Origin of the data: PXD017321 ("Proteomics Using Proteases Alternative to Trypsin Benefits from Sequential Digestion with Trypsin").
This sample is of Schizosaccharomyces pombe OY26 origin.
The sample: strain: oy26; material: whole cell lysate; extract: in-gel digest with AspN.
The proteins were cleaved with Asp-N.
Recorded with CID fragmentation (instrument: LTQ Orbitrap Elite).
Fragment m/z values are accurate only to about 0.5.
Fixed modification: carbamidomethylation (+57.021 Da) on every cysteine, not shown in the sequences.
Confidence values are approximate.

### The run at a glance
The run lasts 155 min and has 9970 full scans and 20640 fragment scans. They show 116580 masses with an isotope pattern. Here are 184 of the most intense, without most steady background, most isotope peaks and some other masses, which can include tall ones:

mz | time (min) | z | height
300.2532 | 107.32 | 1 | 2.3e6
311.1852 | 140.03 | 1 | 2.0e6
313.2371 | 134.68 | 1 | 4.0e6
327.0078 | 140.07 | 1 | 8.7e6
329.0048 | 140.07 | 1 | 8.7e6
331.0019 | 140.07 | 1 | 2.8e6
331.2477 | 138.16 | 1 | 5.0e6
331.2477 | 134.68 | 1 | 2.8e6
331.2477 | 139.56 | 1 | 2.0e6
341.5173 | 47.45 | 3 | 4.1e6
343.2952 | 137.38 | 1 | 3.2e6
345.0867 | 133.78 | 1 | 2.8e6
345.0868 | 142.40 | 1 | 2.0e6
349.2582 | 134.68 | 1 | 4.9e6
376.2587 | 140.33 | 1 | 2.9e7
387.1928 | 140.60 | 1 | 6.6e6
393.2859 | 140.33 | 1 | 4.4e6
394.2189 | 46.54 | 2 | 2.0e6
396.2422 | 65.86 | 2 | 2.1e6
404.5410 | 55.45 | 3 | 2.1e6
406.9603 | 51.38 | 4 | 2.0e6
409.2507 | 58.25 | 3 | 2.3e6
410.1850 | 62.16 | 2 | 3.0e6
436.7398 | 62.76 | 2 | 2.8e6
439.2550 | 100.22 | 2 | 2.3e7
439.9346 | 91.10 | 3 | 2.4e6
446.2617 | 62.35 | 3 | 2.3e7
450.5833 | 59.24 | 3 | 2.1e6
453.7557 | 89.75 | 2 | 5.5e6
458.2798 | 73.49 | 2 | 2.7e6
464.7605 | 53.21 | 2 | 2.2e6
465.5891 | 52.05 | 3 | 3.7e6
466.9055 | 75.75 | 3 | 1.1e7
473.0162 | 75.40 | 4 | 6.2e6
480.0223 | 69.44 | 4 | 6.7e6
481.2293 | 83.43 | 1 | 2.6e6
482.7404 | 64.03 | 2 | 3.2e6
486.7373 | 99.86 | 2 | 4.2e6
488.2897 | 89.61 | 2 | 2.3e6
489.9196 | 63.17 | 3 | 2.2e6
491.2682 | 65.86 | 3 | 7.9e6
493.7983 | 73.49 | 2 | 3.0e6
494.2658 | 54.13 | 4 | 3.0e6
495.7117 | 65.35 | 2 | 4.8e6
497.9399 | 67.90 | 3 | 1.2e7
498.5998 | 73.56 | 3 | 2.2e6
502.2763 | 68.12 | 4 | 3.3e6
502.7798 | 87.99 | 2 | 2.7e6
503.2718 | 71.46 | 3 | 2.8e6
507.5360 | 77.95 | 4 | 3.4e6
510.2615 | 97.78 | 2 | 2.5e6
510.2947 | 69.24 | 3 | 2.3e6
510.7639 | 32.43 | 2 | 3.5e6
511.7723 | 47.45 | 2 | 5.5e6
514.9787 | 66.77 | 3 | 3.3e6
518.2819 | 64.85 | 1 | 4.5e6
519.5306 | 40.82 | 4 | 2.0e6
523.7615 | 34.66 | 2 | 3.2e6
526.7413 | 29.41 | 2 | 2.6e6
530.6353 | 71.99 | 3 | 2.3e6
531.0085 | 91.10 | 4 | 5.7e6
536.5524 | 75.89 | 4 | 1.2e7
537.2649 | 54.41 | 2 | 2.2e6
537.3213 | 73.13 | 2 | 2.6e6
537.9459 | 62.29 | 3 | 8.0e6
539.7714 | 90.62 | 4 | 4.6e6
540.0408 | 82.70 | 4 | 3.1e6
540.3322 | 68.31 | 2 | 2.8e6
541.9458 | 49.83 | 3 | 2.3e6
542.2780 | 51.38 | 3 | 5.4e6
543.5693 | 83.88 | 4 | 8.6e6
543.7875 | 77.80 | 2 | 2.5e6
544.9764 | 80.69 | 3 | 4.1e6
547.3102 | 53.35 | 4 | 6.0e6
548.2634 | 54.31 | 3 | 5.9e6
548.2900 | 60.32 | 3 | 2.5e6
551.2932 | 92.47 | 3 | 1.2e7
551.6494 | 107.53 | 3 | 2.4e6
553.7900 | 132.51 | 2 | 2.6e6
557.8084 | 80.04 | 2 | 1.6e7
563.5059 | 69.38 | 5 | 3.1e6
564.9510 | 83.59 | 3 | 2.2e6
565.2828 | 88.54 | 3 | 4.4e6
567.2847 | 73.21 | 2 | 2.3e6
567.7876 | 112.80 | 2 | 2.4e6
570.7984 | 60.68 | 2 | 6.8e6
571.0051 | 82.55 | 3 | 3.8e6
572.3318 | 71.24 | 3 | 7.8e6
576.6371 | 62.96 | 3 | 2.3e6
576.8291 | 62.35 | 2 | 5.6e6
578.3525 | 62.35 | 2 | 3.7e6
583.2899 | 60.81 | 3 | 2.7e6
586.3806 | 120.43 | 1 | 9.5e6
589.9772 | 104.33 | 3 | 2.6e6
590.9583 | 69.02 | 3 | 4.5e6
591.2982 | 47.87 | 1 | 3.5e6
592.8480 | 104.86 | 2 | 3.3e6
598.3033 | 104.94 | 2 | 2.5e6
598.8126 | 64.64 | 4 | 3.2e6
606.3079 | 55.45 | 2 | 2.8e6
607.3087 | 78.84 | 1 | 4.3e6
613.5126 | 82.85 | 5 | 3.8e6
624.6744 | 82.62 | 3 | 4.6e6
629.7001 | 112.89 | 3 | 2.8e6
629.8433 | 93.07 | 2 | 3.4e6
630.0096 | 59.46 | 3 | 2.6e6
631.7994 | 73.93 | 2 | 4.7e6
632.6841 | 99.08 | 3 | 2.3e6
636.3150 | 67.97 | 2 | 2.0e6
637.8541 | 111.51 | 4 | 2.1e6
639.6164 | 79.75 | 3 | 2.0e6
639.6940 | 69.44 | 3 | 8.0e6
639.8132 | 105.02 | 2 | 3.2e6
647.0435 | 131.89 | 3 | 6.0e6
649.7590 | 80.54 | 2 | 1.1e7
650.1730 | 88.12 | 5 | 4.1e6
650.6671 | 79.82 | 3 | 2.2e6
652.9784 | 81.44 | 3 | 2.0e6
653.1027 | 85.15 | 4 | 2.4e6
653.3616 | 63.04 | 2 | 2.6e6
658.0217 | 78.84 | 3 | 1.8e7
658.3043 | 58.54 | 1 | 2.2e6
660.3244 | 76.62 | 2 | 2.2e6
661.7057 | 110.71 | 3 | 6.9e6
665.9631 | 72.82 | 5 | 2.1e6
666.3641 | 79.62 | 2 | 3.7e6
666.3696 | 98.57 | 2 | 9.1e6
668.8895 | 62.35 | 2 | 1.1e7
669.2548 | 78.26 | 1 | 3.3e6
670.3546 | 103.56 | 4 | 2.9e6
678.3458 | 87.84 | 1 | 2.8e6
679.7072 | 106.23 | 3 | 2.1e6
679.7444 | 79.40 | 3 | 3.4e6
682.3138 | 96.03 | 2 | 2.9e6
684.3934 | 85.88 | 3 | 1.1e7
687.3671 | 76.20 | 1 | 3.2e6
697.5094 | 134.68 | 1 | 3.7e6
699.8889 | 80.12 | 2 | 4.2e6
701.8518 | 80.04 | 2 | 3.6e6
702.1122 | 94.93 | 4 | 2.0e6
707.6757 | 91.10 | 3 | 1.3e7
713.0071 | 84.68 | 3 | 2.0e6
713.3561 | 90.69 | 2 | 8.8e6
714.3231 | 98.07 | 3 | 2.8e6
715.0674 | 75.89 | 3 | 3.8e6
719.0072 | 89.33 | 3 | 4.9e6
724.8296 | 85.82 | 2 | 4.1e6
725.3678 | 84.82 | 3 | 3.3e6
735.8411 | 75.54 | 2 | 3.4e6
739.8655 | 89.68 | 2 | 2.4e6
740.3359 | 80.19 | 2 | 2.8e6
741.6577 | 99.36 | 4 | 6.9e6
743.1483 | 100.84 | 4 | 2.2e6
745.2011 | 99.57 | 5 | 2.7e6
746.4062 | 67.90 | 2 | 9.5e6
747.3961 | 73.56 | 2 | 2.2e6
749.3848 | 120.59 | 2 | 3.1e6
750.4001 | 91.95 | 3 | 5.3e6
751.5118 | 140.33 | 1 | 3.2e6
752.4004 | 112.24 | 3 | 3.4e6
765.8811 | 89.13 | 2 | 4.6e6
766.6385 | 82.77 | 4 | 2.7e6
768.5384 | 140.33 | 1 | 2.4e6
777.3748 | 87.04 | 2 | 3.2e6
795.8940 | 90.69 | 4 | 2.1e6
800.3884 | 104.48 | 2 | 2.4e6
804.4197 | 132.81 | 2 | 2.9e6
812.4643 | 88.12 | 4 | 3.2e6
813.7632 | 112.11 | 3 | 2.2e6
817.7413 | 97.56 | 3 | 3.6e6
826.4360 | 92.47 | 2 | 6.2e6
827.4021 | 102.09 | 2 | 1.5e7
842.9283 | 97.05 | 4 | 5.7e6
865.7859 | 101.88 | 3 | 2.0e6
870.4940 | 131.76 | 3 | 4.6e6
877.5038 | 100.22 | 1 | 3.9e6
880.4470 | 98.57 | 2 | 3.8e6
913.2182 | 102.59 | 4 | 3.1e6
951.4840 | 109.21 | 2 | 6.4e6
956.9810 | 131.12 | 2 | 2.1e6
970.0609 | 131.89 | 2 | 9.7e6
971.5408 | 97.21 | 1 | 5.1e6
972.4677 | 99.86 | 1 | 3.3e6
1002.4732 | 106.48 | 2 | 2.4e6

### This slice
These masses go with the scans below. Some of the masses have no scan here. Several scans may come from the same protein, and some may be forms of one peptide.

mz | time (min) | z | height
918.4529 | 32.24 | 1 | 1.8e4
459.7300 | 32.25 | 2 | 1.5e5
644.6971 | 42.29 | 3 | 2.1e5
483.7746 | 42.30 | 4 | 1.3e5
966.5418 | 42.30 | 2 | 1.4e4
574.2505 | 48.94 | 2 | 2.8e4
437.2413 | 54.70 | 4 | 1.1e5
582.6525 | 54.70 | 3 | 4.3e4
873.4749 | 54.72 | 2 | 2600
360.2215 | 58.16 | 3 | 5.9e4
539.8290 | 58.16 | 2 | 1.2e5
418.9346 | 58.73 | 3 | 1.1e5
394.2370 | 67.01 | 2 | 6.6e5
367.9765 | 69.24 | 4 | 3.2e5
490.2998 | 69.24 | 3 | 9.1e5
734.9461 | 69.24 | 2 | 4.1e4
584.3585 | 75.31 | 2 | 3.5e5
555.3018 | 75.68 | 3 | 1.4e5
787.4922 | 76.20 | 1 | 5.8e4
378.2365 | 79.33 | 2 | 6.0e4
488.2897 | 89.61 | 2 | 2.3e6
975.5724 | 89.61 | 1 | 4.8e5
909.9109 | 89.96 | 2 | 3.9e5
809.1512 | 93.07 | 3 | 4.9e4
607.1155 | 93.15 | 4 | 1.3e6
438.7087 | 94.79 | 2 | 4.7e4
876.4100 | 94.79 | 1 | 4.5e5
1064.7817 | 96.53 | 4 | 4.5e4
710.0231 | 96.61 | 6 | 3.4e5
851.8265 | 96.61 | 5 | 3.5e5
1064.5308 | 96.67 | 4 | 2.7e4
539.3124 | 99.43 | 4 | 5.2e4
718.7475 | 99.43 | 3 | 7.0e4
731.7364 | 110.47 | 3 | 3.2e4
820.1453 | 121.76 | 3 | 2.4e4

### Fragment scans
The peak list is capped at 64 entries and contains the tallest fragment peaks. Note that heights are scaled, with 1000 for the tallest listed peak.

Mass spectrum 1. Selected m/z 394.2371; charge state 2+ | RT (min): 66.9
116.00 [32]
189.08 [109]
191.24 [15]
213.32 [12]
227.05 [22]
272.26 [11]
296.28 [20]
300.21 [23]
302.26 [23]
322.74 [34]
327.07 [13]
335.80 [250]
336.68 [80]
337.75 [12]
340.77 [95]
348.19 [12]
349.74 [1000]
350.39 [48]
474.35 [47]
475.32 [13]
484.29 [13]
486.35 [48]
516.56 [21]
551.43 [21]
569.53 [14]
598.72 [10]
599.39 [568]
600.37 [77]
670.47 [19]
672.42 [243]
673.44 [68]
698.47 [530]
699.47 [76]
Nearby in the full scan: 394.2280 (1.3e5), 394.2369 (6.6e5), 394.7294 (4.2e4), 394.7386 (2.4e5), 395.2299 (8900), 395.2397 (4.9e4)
Leading candidate: DRTLLVA [fair]; DTRILAV [speculative]
The evidence is split between these peptides.
Source protein: Small ribosomal subunit protein uS9A (rps1601, P0CT64), if the peptide is right
Ion assignments under the best match: y2 at 189.08 | y3 at 302.26 | y6 at 672.42 | b4 at 486.35 | b5 at 599.39 | b5 2+ at 300.21 | b6 at 698.47 | b6 2+ at 349.74 | b6-H2O 2+ at 340.77 | b5 isotope at 600.37 | y6 isotope at 673.44 | b6 isotope at 699.47

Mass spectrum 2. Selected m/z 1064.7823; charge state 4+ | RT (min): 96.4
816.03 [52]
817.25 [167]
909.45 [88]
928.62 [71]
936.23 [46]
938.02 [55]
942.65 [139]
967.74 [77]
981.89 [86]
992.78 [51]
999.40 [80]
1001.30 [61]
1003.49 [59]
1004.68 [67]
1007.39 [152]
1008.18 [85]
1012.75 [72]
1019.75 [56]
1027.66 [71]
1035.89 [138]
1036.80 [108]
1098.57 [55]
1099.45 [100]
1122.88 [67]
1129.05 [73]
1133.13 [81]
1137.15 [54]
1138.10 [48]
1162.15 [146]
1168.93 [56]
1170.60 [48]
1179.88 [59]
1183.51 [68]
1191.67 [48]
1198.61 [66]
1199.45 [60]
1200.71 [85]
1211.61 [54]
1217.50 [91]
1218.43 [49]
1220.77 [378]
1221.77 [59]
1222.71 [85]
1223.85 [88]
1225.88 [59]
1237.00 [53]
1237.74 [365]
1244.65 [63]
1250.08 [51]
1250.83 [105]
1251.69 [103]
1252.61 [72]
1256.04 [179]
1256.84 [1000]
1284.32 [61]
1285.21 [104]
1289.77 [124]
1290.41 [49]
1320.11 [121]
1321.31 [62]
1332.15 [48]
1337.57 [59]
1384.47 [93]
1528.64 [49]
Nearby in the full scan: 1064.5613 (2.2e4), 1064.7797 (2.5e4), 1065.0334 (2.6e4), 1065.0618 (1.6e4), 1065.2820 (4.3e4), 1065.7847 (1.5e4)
Leading candidate: DDCVGPEVEKACKEAKGGEVILLENLRFHIEEEGSAKV at M+1 [good]
Source protein: Phosphoglycerate kinase (pgk1, O60101)
Ion assignments: y21 2+ at 1191.67 | y23 2+ at 1284.32 | y24 2+ at 1320.11 | y25 2+ at 1384.47 | y34 3+ at 1256.04 | b9 at 1001.30 | b11 at 1200.71 | b32 3+ at 1222.71

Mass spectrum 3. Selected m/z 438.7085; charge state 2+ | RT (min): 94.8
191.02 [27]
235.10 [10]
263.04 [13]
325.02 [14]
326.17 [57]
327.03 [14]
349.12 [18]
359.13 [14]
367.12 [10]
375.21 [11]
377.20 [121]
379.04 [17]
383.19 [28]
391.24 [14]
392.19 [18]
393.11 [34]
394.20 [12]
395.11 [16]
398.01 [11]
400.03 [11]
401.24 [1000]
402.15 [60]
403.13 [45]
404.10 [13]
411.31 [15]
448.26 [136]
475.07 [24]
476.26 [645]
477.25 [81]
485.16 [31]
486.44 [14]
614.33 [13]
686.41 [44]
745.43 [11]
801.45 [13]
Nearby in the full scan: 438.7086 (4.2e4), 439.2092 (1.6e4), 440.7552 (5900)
Leading candidate: DFNVPLDG [firm]
Source protein: Phosphoglycerate kinase (pgk1, O60101)
Ion assignments: y2 at 191.02 | y4 at 401.24 | b3 at 377.20 | b4 at 476.26 | b6 at 686.41 | y4-H2O at 383.19 | a4 at 448.26 | y4 isotope at 402.15 | b4 isotope at 477.25

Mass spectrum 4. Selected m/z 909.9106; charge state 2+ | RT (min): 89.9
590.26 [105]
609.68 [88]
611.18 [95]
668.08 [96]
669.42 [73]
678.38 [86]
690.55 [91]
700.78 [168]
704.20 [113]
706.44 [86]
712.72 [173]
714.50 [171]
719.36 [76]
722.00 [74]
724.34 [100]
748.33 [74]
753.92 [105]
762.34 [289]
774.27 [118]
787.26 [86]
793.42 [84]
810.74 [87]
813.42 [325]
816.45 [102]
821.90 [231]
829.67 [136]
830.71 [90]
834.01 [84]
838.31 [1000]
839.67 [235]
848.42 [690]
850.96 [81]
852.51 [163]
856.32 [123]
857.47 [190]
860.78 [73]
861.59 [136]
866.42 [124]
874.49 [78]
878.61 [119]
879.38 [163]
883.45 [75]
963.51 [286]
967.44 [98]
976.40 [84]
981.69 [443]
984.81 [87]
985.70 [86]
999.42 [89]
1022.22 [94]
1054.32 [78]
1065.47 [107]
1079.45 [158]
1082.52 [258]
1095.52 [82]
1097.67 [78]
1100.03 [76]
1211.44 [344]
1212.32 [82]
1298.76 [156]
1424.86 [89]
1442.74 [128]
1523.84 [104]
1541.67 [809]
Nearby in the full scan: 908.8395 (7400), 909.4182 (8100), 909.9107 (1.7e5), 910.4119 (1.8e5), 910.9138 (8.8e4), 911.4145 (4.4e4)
Leading candidate: [Acetyl]-SEQHSLNPFESGSVTAS [firm]
Source protein: Reticulon-like protein 1 (rtn1, P53694)
Ion assignments: y10 at 981.69 | y11 at 1095.52 | b5 at 611.18 | b6 at 724.34 | b7 at 838.31 | b9 at 1082.52 | b10 at 1211.44 | b11 at 1298.76 | b13 at 1442.74 | b13 2+ at 722.00 | b14 at 1541.67 | y7-H2O at 590.26 | y8-H2O at 719.36 | y9-H2O at 866.42 | y10-H2O at 963.51 | b6-H2O at 706.44 | b9-NH3 at 1065.47 | b12-H2O 2+ at 669.42 | b14-H2O at 1523.84 | b10 isotope at 1212.32

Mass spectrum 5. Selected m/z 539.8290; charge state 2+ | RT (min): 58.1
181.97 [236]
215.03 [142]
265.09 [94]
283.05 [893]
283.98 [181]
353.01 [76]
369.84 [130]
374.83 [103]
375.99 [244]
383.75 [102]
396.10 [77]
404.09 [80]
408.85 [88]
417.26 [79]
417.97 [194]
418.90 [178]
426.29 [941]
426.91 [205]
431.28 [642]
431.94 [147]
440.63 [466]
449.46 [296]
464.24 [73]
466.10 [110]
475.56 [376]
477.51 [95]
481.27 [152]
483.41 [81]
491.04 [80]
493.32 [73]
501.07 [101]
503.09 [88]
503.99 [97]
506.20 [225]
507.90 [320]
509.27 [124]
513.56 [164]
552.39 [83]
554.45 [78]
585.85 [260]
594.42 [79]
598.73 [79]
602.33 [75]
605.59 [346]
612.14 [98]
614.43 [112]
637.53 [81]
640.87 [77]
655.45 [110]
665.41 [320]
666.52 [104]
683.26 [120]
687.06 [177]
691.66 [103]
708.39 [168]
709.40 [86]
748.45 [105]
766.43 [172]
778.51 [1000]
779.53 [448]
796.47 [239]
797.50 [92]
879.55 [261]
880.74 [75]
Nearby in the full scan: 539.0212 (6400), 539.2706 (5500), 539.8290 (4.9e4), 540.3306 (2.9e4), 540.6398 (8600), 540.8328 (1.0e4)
Leading candidate: ELKKALITY [firm]
Source protein: Small ribosomal subunit protein uS9A (rps1601, P0CT64)
Ion assignments: y1 at 181.97 | y2 at 283.05 | y3 at 396.10 | y4 at 509.27 | y6 at 708.39 | y8 2+ at 475.56 | b6 at 683.26 | b7 at 796.47 | y2-H2O at 265.09 | b3-H2O at 353.01 | b4-H2O at 481.27 | b5-H2O at 552.39 | b6-H2O at 665.41 | b7-H2O at 778.51 | b8-H2O at 879.55 | a2 at 215.03 | b6-H2O isotope at 666.52 | y6 isotope at 709.40 | b7-H2O isotope at 779.53 | b7 isotope at 797.50 | b8-H2O isotope at 880.74

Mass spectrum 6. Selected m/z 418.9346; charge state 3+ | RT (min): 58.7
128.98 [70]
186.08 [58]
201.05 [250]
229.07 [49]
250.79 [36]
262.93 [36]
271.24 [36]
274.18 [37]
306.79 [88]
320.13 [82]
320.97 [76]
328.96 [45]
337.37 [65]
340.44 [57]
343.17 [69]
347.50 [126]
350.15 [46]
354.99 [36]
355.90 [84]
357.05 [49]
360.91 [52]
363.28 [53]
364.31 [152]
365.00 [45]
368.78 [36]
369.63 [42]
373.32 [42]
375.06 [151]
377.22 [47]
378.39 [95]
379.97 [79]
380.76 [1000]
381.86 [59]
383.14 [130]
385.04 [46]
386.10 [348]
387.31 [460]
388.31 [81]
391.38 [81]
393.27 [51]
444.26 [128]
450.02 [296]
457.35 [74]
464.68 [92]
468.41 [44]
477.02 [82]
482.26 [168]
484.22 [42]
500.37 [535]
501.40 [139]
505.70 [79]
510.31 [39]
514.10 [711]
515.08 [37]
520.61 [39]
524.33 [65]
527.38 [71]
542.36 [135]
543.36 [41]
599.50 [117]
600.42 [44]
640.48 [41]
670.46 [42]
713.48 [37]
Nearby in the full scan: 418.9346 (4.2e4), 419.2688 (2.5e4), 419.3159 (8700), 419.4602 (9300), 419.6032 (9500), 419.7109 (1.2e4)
Leading candidate: DLKGKNVLIRV [firm]
Source protein: Phosphoglycerate kinase (pgk1, O60101)
Ion assignments: y2 at 274.18 | y3 at 387.31 | y4 at 500.37 | y5 at 599.50 | y6 at 713.48 | y8 2+ at 450.02 | y9 2+ at 514.10 | y10 3+ at 380.76 | b2 at 229.07 | b5 at 542.36 | b7 2+ at 378.39 | a2 at 201.05 | b9-H2O 2+ or y4-H2O at 482.26 | y3 isotope at 388.31 | y4 isotope at 501.40 | b5 isotope at 543.36 | y5 isotope at 600.42

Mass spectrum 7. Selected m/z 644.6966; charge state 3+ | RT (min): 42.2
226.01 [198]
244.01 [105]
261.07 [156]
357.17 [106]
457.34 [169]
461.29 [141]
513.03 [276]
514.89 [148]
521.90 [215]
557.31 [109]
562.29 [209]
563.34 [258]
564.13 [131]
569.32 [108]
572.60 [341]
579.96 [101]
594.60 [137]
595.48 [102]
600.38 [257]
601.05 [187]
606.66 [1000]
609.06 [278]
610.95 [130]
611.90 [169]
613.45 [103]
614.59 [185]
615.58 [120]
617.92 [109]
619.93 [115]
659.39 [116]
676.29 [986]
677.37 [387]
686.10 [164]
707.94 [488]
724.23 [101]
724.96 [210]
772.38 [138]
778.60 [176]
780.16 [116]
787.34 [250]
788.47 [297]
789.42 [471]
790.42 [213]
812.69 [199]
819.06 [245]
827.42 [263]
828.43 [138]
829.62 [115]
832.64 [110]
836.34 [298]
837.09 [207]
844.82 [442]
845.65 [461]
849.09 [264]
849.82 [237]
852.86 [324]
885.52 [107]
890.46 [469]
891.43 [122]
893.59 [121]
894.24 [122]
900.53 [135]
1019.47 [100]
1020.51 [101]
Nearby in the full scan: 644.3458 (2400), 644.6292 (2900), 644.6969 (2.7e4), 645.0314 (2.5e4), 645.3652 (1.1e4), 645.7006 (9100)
Leading candidate: DKLKKQATETINTTVNK [firm]
Source protein: Reticulon-like protein 1 (rtn1, P53694)
Ion assignments: y2 at 261.07 | y4 at 461.29 | y5 at 562.29 | y6 at 676.29 | y7 at 789.42 | y8 at 890.46 | y9 at 1019.47 | y14 2+ at 788.47 | y15 2+ at 844.82 | y16 3+ at 606.66 | b2 at 244.01 | b3 at 357.17 | b5 at 613.45 | b9 2+ at 521.90 | b10 2+ at 572.60 | b12 2+ at 686.10 | b16 2+ at 893.59 | y7-NH3 at 772.38 | b2-H2O at 226.01 | b8 2+ or a4 at 457.34 | y6 isotope at 677.37 | y7 isotope at 790.42 | y8 isotope at 891.43

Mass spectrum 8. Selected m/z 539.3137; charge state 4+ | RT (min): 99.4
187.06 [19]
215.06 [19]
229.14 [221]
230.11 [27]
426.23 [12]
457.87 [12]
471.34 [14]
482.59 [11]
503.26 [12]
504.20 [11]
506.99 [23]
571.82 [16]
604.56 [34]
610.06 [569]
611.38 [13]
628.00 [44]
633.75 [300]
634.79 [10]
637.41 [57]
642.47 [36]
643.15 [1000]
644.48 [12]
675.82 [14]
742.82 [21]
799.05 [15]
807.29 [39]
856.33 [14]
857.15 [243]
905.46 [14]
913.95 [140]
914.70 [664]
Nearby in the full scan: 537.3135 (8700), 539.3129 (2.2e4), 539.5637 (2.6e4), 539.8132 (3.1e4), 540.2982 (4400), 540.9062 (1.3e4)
Leading candidate: DVDLKGKNVLIRVDFNVPL [good]
Source protein: Phosphoglycerate kinase (pgk1, O60101)
Ion assignments: y2 at 229.14 | y11 2+ at 643.15 | b15 2+ at 857.15 | b16 2+ at 913.95 | b16 3+ at 610.06 | y11-H2O 2+ at 633.75

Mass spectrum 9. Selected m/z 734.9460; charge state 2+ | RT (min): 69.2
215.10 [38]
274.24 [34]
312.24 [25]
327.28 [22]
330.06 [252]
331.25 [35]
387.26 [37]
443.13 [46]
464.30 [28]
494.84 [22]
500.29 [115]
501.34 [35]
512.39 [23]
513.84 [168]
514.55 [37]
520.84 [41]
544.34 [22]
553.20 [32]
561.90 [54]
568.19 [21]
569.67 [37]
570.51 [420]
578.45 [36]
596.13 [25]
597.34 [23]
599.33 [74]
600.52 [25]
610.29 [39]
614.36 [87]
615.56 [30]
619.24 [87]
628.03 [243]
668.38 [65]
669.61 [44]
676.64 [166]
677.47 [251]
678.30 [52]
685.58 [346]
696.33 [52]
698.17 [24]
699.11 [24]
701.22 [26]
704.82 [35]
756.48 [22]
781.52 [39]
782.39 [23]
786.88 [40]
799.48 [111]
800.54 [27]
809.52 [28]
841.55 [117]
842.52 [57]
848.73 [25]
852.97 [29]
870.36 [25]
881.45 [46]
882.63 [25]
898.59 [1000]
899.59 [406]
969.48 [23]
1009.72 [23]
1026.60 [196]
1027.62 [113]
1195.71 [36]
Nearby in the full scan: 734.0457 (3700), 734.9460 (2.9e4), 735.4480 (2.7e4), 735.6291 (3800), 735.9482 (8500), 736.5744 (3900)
Compared with scan 6, the neutral mass is about 214.10 Da heavier. Recurring here: that scan's y2, y3, y4, y5 and y9 2+. Shifted by that mass: that scan's b2 to 443.13 (b4 here), b5 to 756.48 (b7 here).
Leading candidate: DVDLKGKNVLIRV [firm]
Source protein: Phosphoglycerate kinase (pgk1, O60101)
Ion assignments: y2 at 274.24 | y3 at 387.26 | y4 at 500.29 | y5 at 599.33 | y7 at 841.55 | y8 at 898.59 | y9 at 1026.60 | y9 2+ at 513.84 | y10 2+ at 570.51 | y11 2+ at 628.03 | y12 2+ at 677.47 | b2 at 215.10 | b3 at 330.06 | b4 at 443.13 | b7 at 756.48 | b8 at 870.36 | b9 at 969.48 | b11 at 1195.71 | y6-NH3 at 696.33 | y8-NH3 at 881.45 | b5-H2O at 553.20 | b6-H2O at 610.29 | y4 isotope at 501.34 | y5 isotope at 600.52 | y7 isotope at 842.52 | y8-NH3 isotope at 882.63 | y8 isotope at 899.59 | y9 isotope at 1027.62

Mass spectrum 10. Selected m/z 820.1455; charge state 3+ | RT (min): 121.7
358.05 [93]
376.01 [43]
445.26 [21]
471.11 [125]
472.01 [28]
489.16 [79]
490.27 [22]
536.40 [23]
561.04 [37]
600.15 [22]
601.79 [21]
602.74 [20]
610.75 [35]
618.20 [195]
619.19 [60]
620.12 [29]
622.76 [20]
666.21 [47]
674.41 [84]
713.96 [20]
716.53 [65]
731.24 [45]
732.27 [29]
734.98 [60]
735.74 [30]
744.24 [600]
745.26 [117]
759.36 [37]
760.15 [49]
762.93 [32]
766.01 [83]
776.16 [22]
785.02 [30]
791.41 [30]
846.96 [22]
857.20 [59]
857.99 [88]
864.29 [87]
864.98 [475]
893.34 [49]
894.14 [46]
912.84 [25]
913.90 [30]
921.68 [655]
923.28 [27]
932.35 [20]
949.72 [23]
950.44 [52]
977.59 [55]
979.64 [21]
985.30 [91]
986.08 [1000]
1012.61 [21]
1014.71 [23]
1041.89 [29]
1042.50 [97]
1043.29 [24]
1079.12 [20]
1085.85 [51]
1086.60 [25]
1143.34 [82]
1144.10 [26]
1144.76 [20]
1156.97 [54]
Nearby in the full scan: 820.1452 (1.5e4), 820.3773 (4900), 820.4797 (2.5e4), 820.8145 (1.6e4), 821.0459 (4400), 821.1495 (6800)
Leading candidate: [Acetyl]-MDSIELIPGLPGPGRRLLQLLK [firm]
Source protein: Uncharacterized protein C18.17c (SPCC18.17c, O74867)
Ion assignments: y12 2+ at 674.41 | y16 2+ at 864.98 | y18 2+ at 986.08 | y19 2+ at 1042.50 | y20 2+ at 1085.85 | y21 2+ at 1143.34 | b3 at 376.01 | b4 at 489.16 | b5 at 618.20 | b18 2+ at 979.64 | b3-H2O at 358.05 | b4-H2O at 471.11 | b4-H2O isotope at 472.01 | b4 isotope at 490.27 | b5 isotope at 619.19

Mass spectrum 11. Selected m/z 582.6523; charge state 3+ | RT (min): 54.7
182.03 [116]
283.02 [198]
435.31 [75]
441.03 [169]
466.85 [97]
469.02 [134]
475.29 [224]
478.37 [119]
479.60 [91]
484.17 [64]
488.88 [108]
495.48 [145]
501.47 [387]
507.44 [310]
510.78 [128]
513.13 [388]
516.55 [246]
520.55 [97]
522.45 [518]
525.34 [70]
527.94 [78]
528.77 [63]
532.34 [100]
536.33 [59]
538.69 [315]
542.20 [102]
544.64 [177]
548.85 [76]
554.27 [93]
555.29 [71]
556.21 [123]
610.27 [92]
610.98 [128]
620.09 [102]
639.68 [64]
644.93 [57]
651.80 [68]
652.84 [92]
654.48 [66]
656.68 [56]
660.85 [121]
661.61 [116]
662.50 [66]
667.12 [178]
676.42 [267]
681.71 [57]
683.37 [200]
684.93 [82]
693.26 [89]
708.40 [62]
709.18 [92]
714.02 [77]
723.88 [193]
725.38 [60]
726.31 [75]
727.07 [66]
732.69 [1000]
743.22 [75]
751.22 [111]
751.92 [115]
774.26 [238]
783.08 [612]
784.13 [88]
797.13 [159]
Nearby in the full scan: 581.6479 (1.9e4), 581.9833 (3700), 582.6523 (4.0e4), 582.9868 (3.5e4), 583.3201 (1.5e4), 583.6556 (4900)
Against scan 5, this peptide measures about 667.29 Da heavier. Recurring here: that scan's y1, y2, y6 and y8 2+.
Leading candidate: DEHSKAELKKALITY [firm]
Source protein: Small ribosomal subunit protein uS9A (rps1601, P0CT64)
Ion assignments: y1 at 182.03 | y2 at 283.02 | y6 at 708.40 | y8 2+ at 475.29 | y13 2+ at 751.22 | y13 3+ at 501.47 | b4 at 469.02 | b7 at 797.13 | b13 2+ at 732.69 | b14 2+ at 783.08 | b14 3+ at 522.45 | b9-H2O 2+ at 510.78

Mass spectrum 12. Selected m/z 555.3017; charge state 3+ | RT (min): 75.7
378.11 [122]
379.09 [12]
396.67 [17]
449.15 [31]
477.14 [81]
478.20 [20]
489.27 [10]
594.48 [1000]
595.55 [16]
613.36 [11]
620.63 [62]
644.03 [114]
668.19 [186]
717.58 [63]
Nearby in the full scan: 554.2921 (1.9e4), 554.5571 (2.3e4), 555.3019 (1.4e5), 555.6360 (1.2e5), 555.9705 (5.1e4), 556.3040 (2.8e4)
Leading candidate: DDFVPIPIHRARID [good]
Source protein: Protein kinase gsk3 (gsk3, Q10452)
Ion assignments: y10 2+ at 594.48 | y11 2+ at 644.03 | y12 2+ at 717.58 | b3 at 378.11 | b4 at 477.14 | b3 isotope at 379.09 | b4 isotope at 478.20

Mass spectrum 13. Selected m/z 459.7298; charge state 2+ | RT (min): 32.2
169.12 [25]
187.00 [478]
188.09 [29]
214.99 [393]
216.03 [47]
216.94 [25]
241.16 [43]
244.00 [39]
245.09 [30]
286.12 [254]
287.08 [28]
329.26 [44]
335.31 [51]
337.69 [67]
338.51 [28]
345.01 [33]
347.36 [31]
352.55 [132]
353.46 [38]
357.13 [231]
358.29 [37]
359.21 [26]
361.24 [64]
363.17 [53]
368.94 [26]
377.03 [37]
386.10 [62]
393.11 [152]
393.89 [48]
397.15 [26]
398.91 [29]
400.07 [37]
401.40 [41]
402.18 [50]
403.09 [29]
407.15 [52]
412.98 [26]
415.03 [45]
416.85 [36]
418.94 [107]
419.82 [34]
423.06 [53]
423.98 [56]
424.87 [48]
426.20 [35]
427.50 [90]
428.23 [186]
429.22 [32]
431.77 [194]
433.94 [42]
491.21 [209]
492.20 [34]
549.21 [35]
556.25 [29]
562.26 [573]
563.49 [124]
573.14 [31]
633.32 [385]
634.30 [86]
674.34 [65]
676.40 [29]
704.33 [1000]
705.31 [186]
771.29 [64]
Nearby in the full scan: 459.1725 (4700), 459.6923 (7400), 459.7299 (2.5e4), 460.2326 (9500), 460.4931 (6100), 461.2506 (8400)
Leading candidate: DVAAAKSGAE [firm]
Source protein: Reticulon-like protein 1 (rtn1, P53694)
Ion assignments: y4 at 363.17 | y5 at 491.21 | y6 at 562.26 | y7 at 633.32 | y8 at 704.33 | y8 2+ at 352.55 | b2 at 214.99 | b3 at 286.12 | b4 at 357.13 | b5 at 428.23 | b6 at 556.25 | b9 at 771.29 | a2 at 187.00 | a4 at 329.26 | b4 isotope at 358.29 | b5 isotope at 429.22 | y5 isotope at 492.20 | y7 isotope at 634.30 | y8 isotope at 705.31

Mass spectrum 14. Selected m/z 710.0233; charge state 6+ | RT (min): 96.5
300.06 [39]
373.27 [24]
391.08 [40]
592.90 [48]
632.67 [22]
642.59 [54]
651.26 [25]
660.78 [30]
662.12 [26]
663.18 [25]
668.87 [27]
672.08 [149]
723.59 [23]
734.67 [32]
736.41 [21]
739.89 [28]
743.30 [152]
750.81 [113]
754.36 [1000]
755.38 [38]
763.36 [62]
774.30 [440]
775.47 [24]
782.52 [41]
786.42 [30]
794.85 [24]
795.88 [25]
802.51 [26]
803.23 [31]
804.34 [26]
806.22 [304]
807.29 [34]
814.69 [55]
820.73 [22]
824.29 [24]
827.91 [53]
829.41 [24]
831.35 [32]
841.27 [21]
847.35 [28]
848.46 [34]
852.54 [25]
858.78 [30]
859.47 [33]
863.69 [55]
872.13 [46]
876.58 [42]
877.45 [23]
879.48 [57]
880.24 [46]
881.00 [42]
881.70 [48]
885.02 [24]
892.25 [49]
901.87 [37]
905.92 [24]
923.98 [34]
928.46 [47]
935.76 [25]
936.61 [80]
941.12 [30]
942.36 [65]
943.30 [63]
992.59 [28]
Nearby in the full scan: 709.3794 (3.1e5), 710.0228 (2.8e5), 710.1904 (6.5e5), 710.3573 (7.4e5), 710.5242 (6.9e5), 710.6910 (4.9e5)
Leading candidate: DDCVGPEVEKACKEAKGGEVILLENLRFHIEEEGSAKV [good]
Source protein: Phosphoglycerate kinase (pgk1, O60101)
Ion assignments: y8 at 848.46 | b3 at 391.08 | b12-H2O 2+ at 672.08

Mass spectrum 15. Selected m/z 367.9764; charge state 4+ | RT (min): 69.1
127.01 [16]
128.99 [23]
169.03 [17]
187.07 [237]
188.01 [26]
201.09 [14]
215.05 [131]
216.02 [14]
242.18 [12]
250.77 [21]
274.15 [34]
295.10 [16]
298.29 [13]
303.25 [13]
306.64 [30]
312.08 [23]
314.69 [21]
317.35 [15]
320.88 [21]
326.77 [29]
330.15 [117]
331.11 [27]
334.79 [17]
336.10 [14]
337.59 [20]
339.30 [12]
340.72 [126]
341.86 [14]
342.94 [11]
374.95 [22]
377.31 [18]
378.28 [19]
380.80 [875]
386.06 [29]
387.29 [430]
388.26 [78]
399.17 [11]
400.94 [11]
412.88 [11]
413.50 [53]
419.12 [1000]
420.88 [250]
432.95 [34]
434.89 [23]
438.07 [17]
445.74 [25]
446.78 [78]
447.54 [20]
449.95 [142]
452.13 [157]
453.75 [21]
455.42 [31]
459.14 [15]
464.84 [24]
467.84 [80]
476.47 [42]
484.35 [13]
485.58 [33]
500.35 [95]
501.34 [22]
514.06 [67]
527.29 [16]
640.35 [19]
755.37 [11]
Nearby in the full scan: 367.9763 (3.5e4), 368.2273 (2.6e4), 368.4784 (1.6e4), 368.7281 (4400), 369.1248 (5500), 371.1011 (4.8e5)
Same neutral mass as scan 9, at another charge and at about the same time. Shared peaks include that scan's b2, b3, y2, y3, y4 and y9 2+.
Leading candidate: DVDLKGKNVLIRV [firm]
Source protein: Phosphoglycerate kinase (pgk1, O60101)
Ion assignments: y2 at 274.15 | y3 at 387.29 | y4 at 500.35 | y4 2+ at 250.77 | y8 2+ at 449.95 | y9 2+ at 514.06 | y10 3+ at 380.80 | y11 3+ at 419.12 | y12 3+ at 452.13 | b2 at 215.05 | b3 at 330.15 | b6 2+ at 314.69 | b3-H2O at 312.08 | a2 at 187.07 | y3 isotope at 388.26 | y4 isotope at 501.34

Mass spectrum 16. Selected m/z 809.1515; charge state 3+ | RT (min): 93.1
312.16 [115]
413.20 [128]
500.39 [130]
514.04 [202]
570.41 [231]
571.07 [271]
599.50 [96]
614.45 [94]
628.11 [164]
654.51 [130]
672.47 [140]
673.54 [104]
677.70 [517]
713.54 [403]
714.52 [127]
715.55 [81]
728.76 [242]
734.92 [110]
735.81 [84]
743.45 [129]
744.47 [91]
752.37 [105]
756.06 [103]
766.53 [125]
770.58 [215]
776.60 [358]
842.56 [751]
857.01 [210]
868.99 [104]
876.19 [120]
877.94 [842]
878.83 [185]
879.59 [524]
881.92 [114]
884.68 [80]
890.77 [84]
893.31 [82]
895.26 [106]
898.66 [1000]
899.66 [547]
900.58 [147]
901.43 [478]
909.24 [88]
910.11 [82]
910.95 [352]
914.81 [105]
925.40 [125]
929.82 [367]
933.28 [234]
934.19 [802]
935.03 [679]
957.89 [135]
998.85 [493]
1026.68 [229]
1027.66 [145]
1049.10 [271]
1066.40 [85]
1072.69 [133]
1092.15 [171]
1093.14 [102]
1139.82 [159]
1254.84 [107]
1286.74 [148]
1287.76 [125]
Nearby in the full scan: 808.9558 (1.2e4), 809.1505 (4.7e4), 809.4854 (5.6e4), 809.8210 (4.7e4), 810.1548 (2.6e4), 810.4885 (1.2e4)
Relative to scan 9, the neutral mass is about 956.56 Da heavier. The peaks in common include that scan's y4, y5, y8, y9, y9 2+, y10 2+, y11 2+ and y12 2+. Moved by the same mass: that scan's b3 to 1286.74 (b12 here).
Leading candidate: [Acetyl]-SLSTKLAITDVDLKGKNVLIRV [firm]
Source protein: Phosphoglycerate kinase (pgk1, O60101)
Ion assignments: y4 at 500.39 | y5 at 599.50 | y6 at 713.54 | y8 at 898.66 | y9 at 1026.68 | y9 2+ at 514.04 | y10 at 1139.82 | y10 2+ at 570.41 | y11 at 1254.84 | y11 2+ at 628.11 | y12 2+ at 677.70 | y13 2+ at 734.92 | y16 2+ at 877.94 | y17 2+ at 934.19 | y19 2+ at 1049.10 | y20 2+ at 1092.15 | y20 3+ at 728.76 | y21 3+ at 766.53 | b6 at 672.47 | b7 at 743.45 | b10 at 1072.69 | b12 at 1286.74 | b16 2+ at 857.01 | b3-H2O at 312.16 | b6-H2O at 654.51 | b4-H2O or y11-H2O 3+ at 413.20 | y6 isotope at 714.52 | y8 isotope at 899.66 | y9 isotope at 1027.66 | b12 isotope at 1287.76

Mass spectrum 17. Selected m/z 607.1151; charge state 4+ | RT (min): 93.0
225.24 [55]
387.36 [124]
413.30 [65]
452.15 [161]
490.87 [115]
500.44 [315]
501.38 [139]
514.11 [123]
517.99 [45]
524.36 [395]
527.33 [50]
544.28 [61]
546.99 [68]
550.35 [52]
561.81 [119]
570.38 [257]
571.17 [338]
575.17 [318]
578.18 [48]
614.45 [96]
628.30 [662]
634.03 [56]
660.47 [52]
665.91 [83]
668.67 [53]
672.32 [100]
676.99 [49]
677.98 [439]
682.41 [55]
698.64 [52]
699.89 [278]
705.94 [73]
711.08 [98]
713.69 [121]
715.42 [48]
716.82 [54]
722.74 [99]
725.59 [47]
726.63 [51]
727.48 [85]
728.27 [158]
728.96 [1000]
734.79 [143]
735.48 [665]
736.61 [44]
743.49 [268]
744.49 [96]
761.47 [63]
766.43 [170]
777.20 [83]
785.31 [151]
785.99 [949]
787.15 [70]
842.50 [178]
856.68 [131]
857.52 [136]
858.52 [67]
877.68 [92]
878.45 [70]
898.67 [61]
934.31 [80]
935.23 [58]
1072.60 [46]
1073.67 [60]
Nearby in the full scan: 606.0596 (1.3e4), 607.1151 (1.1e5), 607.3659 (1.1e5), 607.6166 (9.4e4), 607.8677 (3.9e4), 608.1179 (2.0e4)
Same neutral mass as scan 16, in a different charge state and at about the same time. Shared peaks include that scan's y4, y8, y9 2+, y10 2+, y11 2+, y16 2+, y17 2+ and y21 3+.
Leading candidate: [Acetyl]-SLSTKLAITDVDLKGKNVLIRV [firm]
Source protein: Phosphoglycerate kinase (pgk1, O60101)
Ion assignments: y3 at 387.36 | y4 at 500.44 | y8 at 898.67 | y9 2+ at 514.11 | y10 2+ at 570.38 | y11 2+ at 628.30 | y12 3+ at 452.15 | y14 3+ at 524.36 | y15 2+ at 842.50 | y15 3+ at 561.81 | y16 2+ at 877.68 | y17 2+ at 934.31 | y18 3+ at 665.91 | y21 3+ at 766.43 | b6 at 672.32 | b7 at 743.49 | b8 at 856.68 | b10 at 1072.60 | b2-H2O at 225.24 | b4-H2O at 413.30 | y4 isotope at 501.38 | b7 isotope at 744.49

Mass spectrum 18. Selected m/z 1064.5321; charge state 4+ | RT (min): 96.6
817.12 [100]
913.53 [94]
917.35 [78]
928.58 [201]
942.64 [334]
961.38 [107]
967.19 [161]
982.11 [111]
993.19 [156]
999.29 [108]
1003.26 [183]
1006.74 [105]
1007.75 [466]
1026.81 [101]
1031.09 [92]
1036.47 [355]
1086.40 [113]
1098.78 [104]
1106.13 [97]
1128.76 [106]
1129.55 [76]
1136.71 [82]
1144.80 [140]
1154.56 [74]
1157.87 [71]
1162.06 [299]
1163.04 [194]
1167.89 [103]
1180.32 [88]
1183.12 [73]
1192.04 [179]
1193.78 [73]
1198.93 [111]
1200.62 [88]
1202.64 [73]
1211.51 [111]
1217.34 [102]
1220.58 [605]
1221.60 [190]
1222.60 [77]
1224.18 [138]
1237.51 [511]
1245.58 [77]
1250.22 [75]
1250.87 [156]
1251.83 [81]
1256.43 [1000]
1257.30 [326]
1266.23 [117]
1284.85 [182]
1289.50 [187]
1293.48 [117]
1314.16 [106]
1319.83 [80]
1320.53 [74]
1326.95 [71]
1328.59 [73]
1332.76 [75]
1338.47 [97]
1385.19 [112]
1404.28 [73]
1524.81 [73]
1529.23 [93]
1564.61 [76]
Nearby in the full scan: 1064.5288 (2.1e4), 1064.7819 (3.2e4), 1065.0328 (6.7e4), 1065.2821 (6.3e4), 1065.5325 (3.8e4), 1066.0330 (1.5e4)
Leading candidate: DDCVGPEVEKACKEAKGGEVILLENLRFHIEEEGSAKV [good]
Source protein: Phosphoglycerate kinase (pgk1, O60101)
Ion assignments: y9 at 961.38 | y11 at 1245.58 | y21 2+ at 1192.04 | y22 2+ at 1220.58 | y24 2+ at 1319.83 | y34 3+ at 1256.43 | b11 at 1200.62 | b24 2+ at 1314.16 | y19 2+ or y10 at 1098.78 | b21 2+ or b30 3+ at 1136.71

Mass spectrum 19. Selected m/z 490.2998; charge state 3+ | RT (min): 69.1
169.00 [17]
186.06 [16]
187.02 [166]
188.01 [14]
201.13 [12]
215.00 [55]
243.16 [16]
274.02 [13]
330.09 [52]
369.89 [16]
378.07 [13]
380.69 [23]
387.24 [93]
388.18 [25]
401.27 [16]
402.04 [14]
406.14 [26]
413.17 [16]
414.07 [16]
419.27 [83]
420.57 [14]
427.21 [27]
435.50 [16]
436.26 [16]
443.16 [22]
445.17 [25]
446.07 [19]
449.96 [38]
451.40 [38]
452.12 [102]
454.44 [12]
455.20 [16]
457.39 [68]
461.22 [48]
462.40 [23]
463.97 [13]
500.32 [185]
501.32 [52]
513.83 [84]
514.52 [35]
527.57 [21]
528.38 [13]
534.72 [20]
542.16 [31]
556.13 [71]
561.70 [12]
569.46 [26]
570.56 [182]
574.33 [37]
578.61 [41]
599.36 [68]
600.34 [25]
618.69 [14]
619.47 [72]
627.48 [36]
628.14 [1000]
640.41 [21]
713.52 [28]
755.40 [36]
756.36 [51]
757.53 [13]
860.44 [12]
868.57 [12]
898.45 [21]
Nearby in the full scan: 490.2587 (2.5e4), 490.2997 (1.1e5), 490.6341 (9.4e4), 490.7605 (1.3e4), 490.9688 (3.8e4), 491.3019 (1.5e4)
Same neutral mass as scan 9, in a different charge state and at about the same time. Shared peaks include scan 9's b7, y3, y4, y5, y8, y9 2+, y10 2+ and y11 2+.
Leading candidate: DVDLKGKNVLIRV [firm]
Source protein: Phosphoglycerate kinase (pgk1, O60101)
Ion assignments: y3 at 387.24 | y4 at 500.32 | y5 at 599.36 | y6 at 713.52 | y8 at 898.45 | y8 2+ at 449.96 | y9 2+ at 513.83 | y10 2+ at 570.56 | y11 2+ at 628.14 | y11 3+ at 419.27 | y12 3+ at 452.12 | b2 at 215.00 | b3 at 330.09 | b4 at 443.16 | b7 at 756.36 | a2 at 187.02 | y3 isotope at 388.18 | y4 isotope at 501.32 | y5 isotope at 600.34 | b7 isotope at 757.53

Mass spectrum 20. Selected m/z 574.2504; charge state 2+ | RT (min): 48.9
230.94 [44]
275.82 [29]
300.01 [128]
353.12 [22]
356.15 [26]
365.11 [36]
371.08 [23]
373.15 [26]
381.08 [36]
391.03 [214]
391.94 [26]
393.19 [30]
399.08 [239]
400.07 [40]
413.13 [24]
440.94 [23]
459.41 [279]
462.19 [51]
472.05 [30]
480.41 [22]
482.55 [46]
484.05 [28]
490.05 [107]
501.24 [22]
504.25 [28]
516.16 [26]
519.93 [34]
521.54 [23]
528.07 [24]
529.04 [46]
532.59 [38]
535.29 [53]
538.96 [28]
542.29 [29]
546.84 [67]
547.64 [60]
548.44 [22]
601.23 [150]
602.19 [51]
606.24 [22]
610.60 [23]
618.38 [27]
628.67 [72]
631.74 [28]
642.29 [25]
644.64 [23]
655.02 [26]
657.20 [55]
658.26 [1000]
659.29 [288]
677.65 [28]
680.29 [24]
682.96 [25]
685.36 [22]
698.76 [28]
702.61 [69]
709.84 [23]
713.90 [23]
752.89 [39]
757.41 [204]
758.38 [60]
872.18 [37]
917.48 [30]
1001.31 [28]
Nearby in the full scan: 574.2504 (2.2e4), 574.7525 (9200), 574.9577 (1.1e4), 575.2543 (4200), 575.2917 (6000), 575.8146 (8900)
Leading candidate: DDCVGPEVEK [firm]
Source protein: Phosphoglycerate kinase (pgk1, O60101)
Ion assignments: y4 at 504.25 | y5 at 601.23 | y6 at 658.26 | y7 at 757.41 | y8 2+ at 459.41 | b2 at 230.94 | b3 at 391.03 | b4 at 490.05 | b8 at 872.18 | b9 at 1001.31 | b4-H2O at 472.05 | b5-H2O at 529.04 | b3 isotope at 391.94 | y5 isotope at 602.19 | y6 isotope at 659.29 | y7 isotope at 758.38

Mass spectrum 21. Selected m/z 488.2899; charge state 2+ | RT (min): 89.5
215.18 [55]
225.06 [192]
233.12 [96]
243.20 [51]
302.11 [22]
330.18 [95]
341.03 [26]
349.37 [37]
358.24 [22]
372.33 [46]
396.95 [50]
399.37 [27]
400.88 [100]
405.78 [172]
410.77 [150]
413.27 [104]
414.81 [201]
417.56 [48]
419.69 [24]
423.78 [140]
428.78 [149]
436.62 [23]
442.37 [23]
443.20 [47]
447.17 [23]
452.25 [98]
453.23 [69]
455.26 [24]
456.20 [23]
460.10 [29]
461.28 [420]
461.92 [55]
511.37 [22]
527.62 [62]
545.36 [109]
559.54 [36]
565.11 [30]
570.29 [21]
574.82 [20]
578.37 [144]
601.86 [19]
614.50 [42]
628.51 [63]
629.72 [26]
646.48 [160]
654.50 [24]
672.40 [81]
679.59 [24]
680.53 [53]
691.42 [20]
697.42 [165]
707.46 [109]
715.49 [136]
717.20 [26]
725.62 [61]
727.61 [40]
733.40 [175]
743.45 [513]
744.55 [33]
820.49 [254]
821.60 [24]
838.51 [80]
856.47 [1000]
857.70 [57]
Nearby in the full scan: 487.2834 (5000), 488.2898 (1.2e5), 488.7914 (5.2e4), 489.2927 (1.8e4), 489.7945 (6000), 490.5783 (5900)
Against scan 17, the neutral mass is about 1449.87 Da lighter. Shared peaks include that scan's b6, b7 and b8.
Leading candidate: [Acetyl]-SLSTKLAIT [firm]
Source protein: Phosphoglycerate kinase (pgk1, O60101)
Ion assignments: y2 at 233.12 | y5 at 545.36 | y6 at 646.48 | y7 at 733.40 | y8 2+ at 423.78 | b2 at 243.20 | b3 at 330.18 | b6 at 672.40 | b7 at 743.45 | b8 at 856.47 | b8 2+ at 428.78 | b2-H2O at 225.06 | b4-H2O at 413.27 | b8-H2O at 838.51 | a3 at 302.11 | y7-H2O or a7 at 715.49 | b7 isotope at 744.55

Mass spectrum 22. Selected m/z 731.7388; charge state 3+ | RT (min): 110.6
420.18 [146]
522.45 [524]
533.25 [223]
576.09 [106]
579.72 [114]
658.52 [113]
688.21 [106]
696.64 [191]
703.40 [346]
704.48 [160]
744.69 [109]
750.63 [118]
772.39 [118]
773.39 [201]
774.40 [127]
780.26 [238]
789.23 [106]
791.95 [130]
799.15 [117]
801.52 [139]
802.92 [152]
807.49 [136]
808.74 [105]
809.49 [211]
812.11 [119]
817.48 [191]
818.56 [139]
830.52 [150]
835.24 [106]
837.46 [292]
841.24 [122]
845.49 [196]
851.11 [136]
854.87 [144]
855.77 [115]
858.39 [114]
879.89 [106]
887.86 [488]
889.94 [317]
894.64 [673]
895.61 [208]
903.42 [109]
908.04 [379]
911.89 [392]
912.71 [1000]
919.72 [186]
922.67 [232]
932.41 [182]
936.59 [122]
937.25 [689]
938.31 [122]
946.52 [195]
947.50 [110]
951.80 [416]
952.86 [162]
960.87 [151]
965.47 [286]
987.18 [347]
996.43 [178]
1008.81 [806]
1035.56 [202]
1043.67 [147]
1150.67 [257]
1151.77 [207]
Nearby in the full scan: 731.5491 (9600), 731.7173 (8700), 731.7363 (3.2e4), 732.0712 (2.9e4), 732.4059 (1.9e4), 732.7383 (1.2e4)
Leading candidate: DIKPQNLLLDPENGILKLC [firm]
Source protein: Protein kinase gsk3 (gsk3, Q10452)
Ion assignments: y3 at 420.18 | y4 at 533.25 | y6 at 703.40 | y7 at 817.48 | y8 at 946.52 | y9 2+ at 522.45 | y10 2+ at 579.72 | b7 at 809.49 | b9 at 1035.56 | b10 at 1150.67 | b10 2+ at 576.09 | b16 2+ at 887.86 | b17 2+ at 951.80 | y6 isotope at 704.48 | y8 isotope at 947.50 | b10 isotope at 1151.77

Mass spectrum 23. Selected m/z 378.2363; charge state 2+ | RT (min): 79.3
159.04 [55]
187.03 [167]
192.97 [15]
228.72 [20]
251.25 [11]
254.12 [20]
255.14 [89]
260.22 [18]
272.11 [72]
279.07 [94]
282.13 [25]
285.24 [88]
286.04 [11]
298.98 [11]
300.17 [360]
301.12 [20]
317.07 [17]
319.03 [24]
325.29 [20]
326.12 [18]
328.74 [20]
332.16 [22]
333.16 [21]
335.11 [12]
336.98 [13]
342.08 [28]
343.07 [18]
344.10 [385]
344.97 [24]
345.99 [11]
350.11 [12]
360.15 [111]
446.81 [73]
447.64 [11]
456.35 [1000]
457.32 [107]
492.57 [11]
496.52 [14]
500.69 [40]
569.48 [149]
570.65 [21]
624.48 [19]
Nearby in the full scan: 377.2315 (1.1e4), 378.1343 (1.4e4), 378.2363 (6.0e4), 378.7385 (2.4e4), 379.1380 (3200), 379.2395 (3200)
Leading candidate: DALPVKL [good]
Source protein: Protein kinase gsk3 (gsk3, Q10452)
Ion assignments: y4 at 456.35 | y5 at 569.48 | y5 2+ at 285.24 | b2 at 187.03 | b3 at 300.17 | b3-H2O at 282.13 | a2 at 159.04 | a3 at 272.11 | y4 isotope at 457.32 | y5 isotope at 570.65

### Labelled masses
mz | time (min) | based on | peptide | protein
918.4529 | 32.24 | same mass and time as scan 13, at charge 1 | DVAAAKSGAE | rtn1
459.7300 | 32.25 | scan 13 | DVAAAKSGAE | rtn1
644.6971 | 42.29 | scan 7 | DKLKKQATETINTTVNK | rtn1
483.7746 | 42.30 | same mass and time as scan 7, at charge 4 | DKLKKQATETINTTVNK | rtn1
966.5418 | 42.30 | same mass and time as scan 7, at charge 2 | DKLKKQATETINTTVNK | rtn1
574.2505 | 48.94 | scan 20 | DDCVGPEVEK | pgk1
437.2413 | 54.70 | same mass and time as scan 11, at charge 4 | DEHSKAELKKALITY | rps1601
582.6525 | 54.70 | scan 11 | DEHSKAELKKALITY | rps1601
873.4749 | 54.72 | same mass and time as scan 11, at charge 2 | DEHSKAELKKALITY | rps1601
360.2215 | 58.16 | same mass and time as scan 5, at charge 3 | ELKKALITY | rps1601
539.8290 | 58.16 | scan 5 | ELKKALITY | rps1601
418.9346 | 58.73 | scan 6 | DLKGKNVLIRV | pgk1
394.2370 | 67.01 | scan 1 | DRTLLVA (uncertain) | rps1601, if the peptide is right
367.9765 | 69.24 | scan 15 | DVDLKGKNVLIRV | pgk1
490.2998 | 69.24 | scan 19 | DVDLKGKNVLIRV | pgk1
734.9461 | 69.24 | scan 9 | DVDLKGKNVLIRV | pgk1
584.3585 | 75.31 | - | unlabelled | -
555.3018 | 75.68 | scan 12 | DDFVPIPIHRARID | gsk3
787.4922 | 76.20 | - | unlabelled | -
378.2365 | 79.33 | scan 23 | DALPVKL | gsk3
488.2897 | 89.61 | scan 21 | [Acetyl]-SLSTKLAIT | pgk1
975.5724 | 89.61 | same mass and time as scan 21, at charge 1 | [Acetyl]-SLSTKLAIT | pgk1
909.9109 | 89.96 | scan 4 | [Acetyl]-SEQHSLNPFESGSVTAS | rtn1
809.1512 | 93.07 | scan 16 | [Acetyl]-SLSTKLAITDVDLKGKNVLIRV | pgk1
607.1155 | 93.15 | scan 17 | [Acetyl]-SLSTKLAITDVDLKGKNVLIRV | pgk1
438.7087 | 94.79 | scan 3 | DFNVPLDG | pgk1
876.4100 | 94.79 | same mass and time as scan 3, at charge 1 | DFNVPLDG | pgk1
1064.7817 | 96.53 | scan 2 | DDCVGPEVEKACKEAKGGEVILLENLRFHIEEEGSAKV at M+1 | pgk1
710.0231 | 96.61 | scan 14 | DDCVGPEVEKACKEAKGGEVILLENLRFHIEEEGSAKV | pgk1
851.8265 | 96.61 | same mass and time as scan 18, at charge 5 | DDCVGPEVEKACKEAKGGEVILLENLRFHIEEEGSAKV | pgk1
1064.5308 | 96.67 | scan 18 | DDCVGPEVEKACKEAKGGEVILLENLRFHIEEEGSAKV | pgk1
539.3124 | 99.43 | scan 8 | DVDLKGKNVLIRVDFNVPL | pgk1
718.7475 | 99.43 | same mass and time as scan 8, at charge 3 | DVDLKGKNVLIRVDFNVPL | pgk1
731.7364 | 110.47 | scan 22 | DIKPQNLLLDPENGILKLC | gsk3
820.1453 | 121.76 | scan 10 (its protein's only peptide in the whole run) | [Acetyl]-MDSIELIPGLPGPGRRLLQLLK | SPCC18.17c (rests on one peptide)

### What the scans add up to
- Scans 2, 3, 6, 8, 9, 14, 15, 16, 17, 18, 19, 20 and 21: 8 peptides of Phosphoglycerate kinase (pgk1, O60101). These scans cover residues 2-31 and 96-133 of its 414 residues.
- Scans 4, 7 and 13: 3 peptides of Reticulon-like protein 1 (rtn1, P53694). These scans cover residues 2-28 and 292-308 of its 308 residues.
- Scans 5 and 11: 2 peptides of Small ribosomal subunit protein uS9A (rps1601, P0CT64). These scans cover residues 95-109 of its 140 residues. Scan 1 may belong here too.
- Scans 12, 22 and 23: 3 peptides of Protein kinase gsk3 (gsk3, Q10452). These scans cover residues 157-175 and 367-387 of its 387 residues.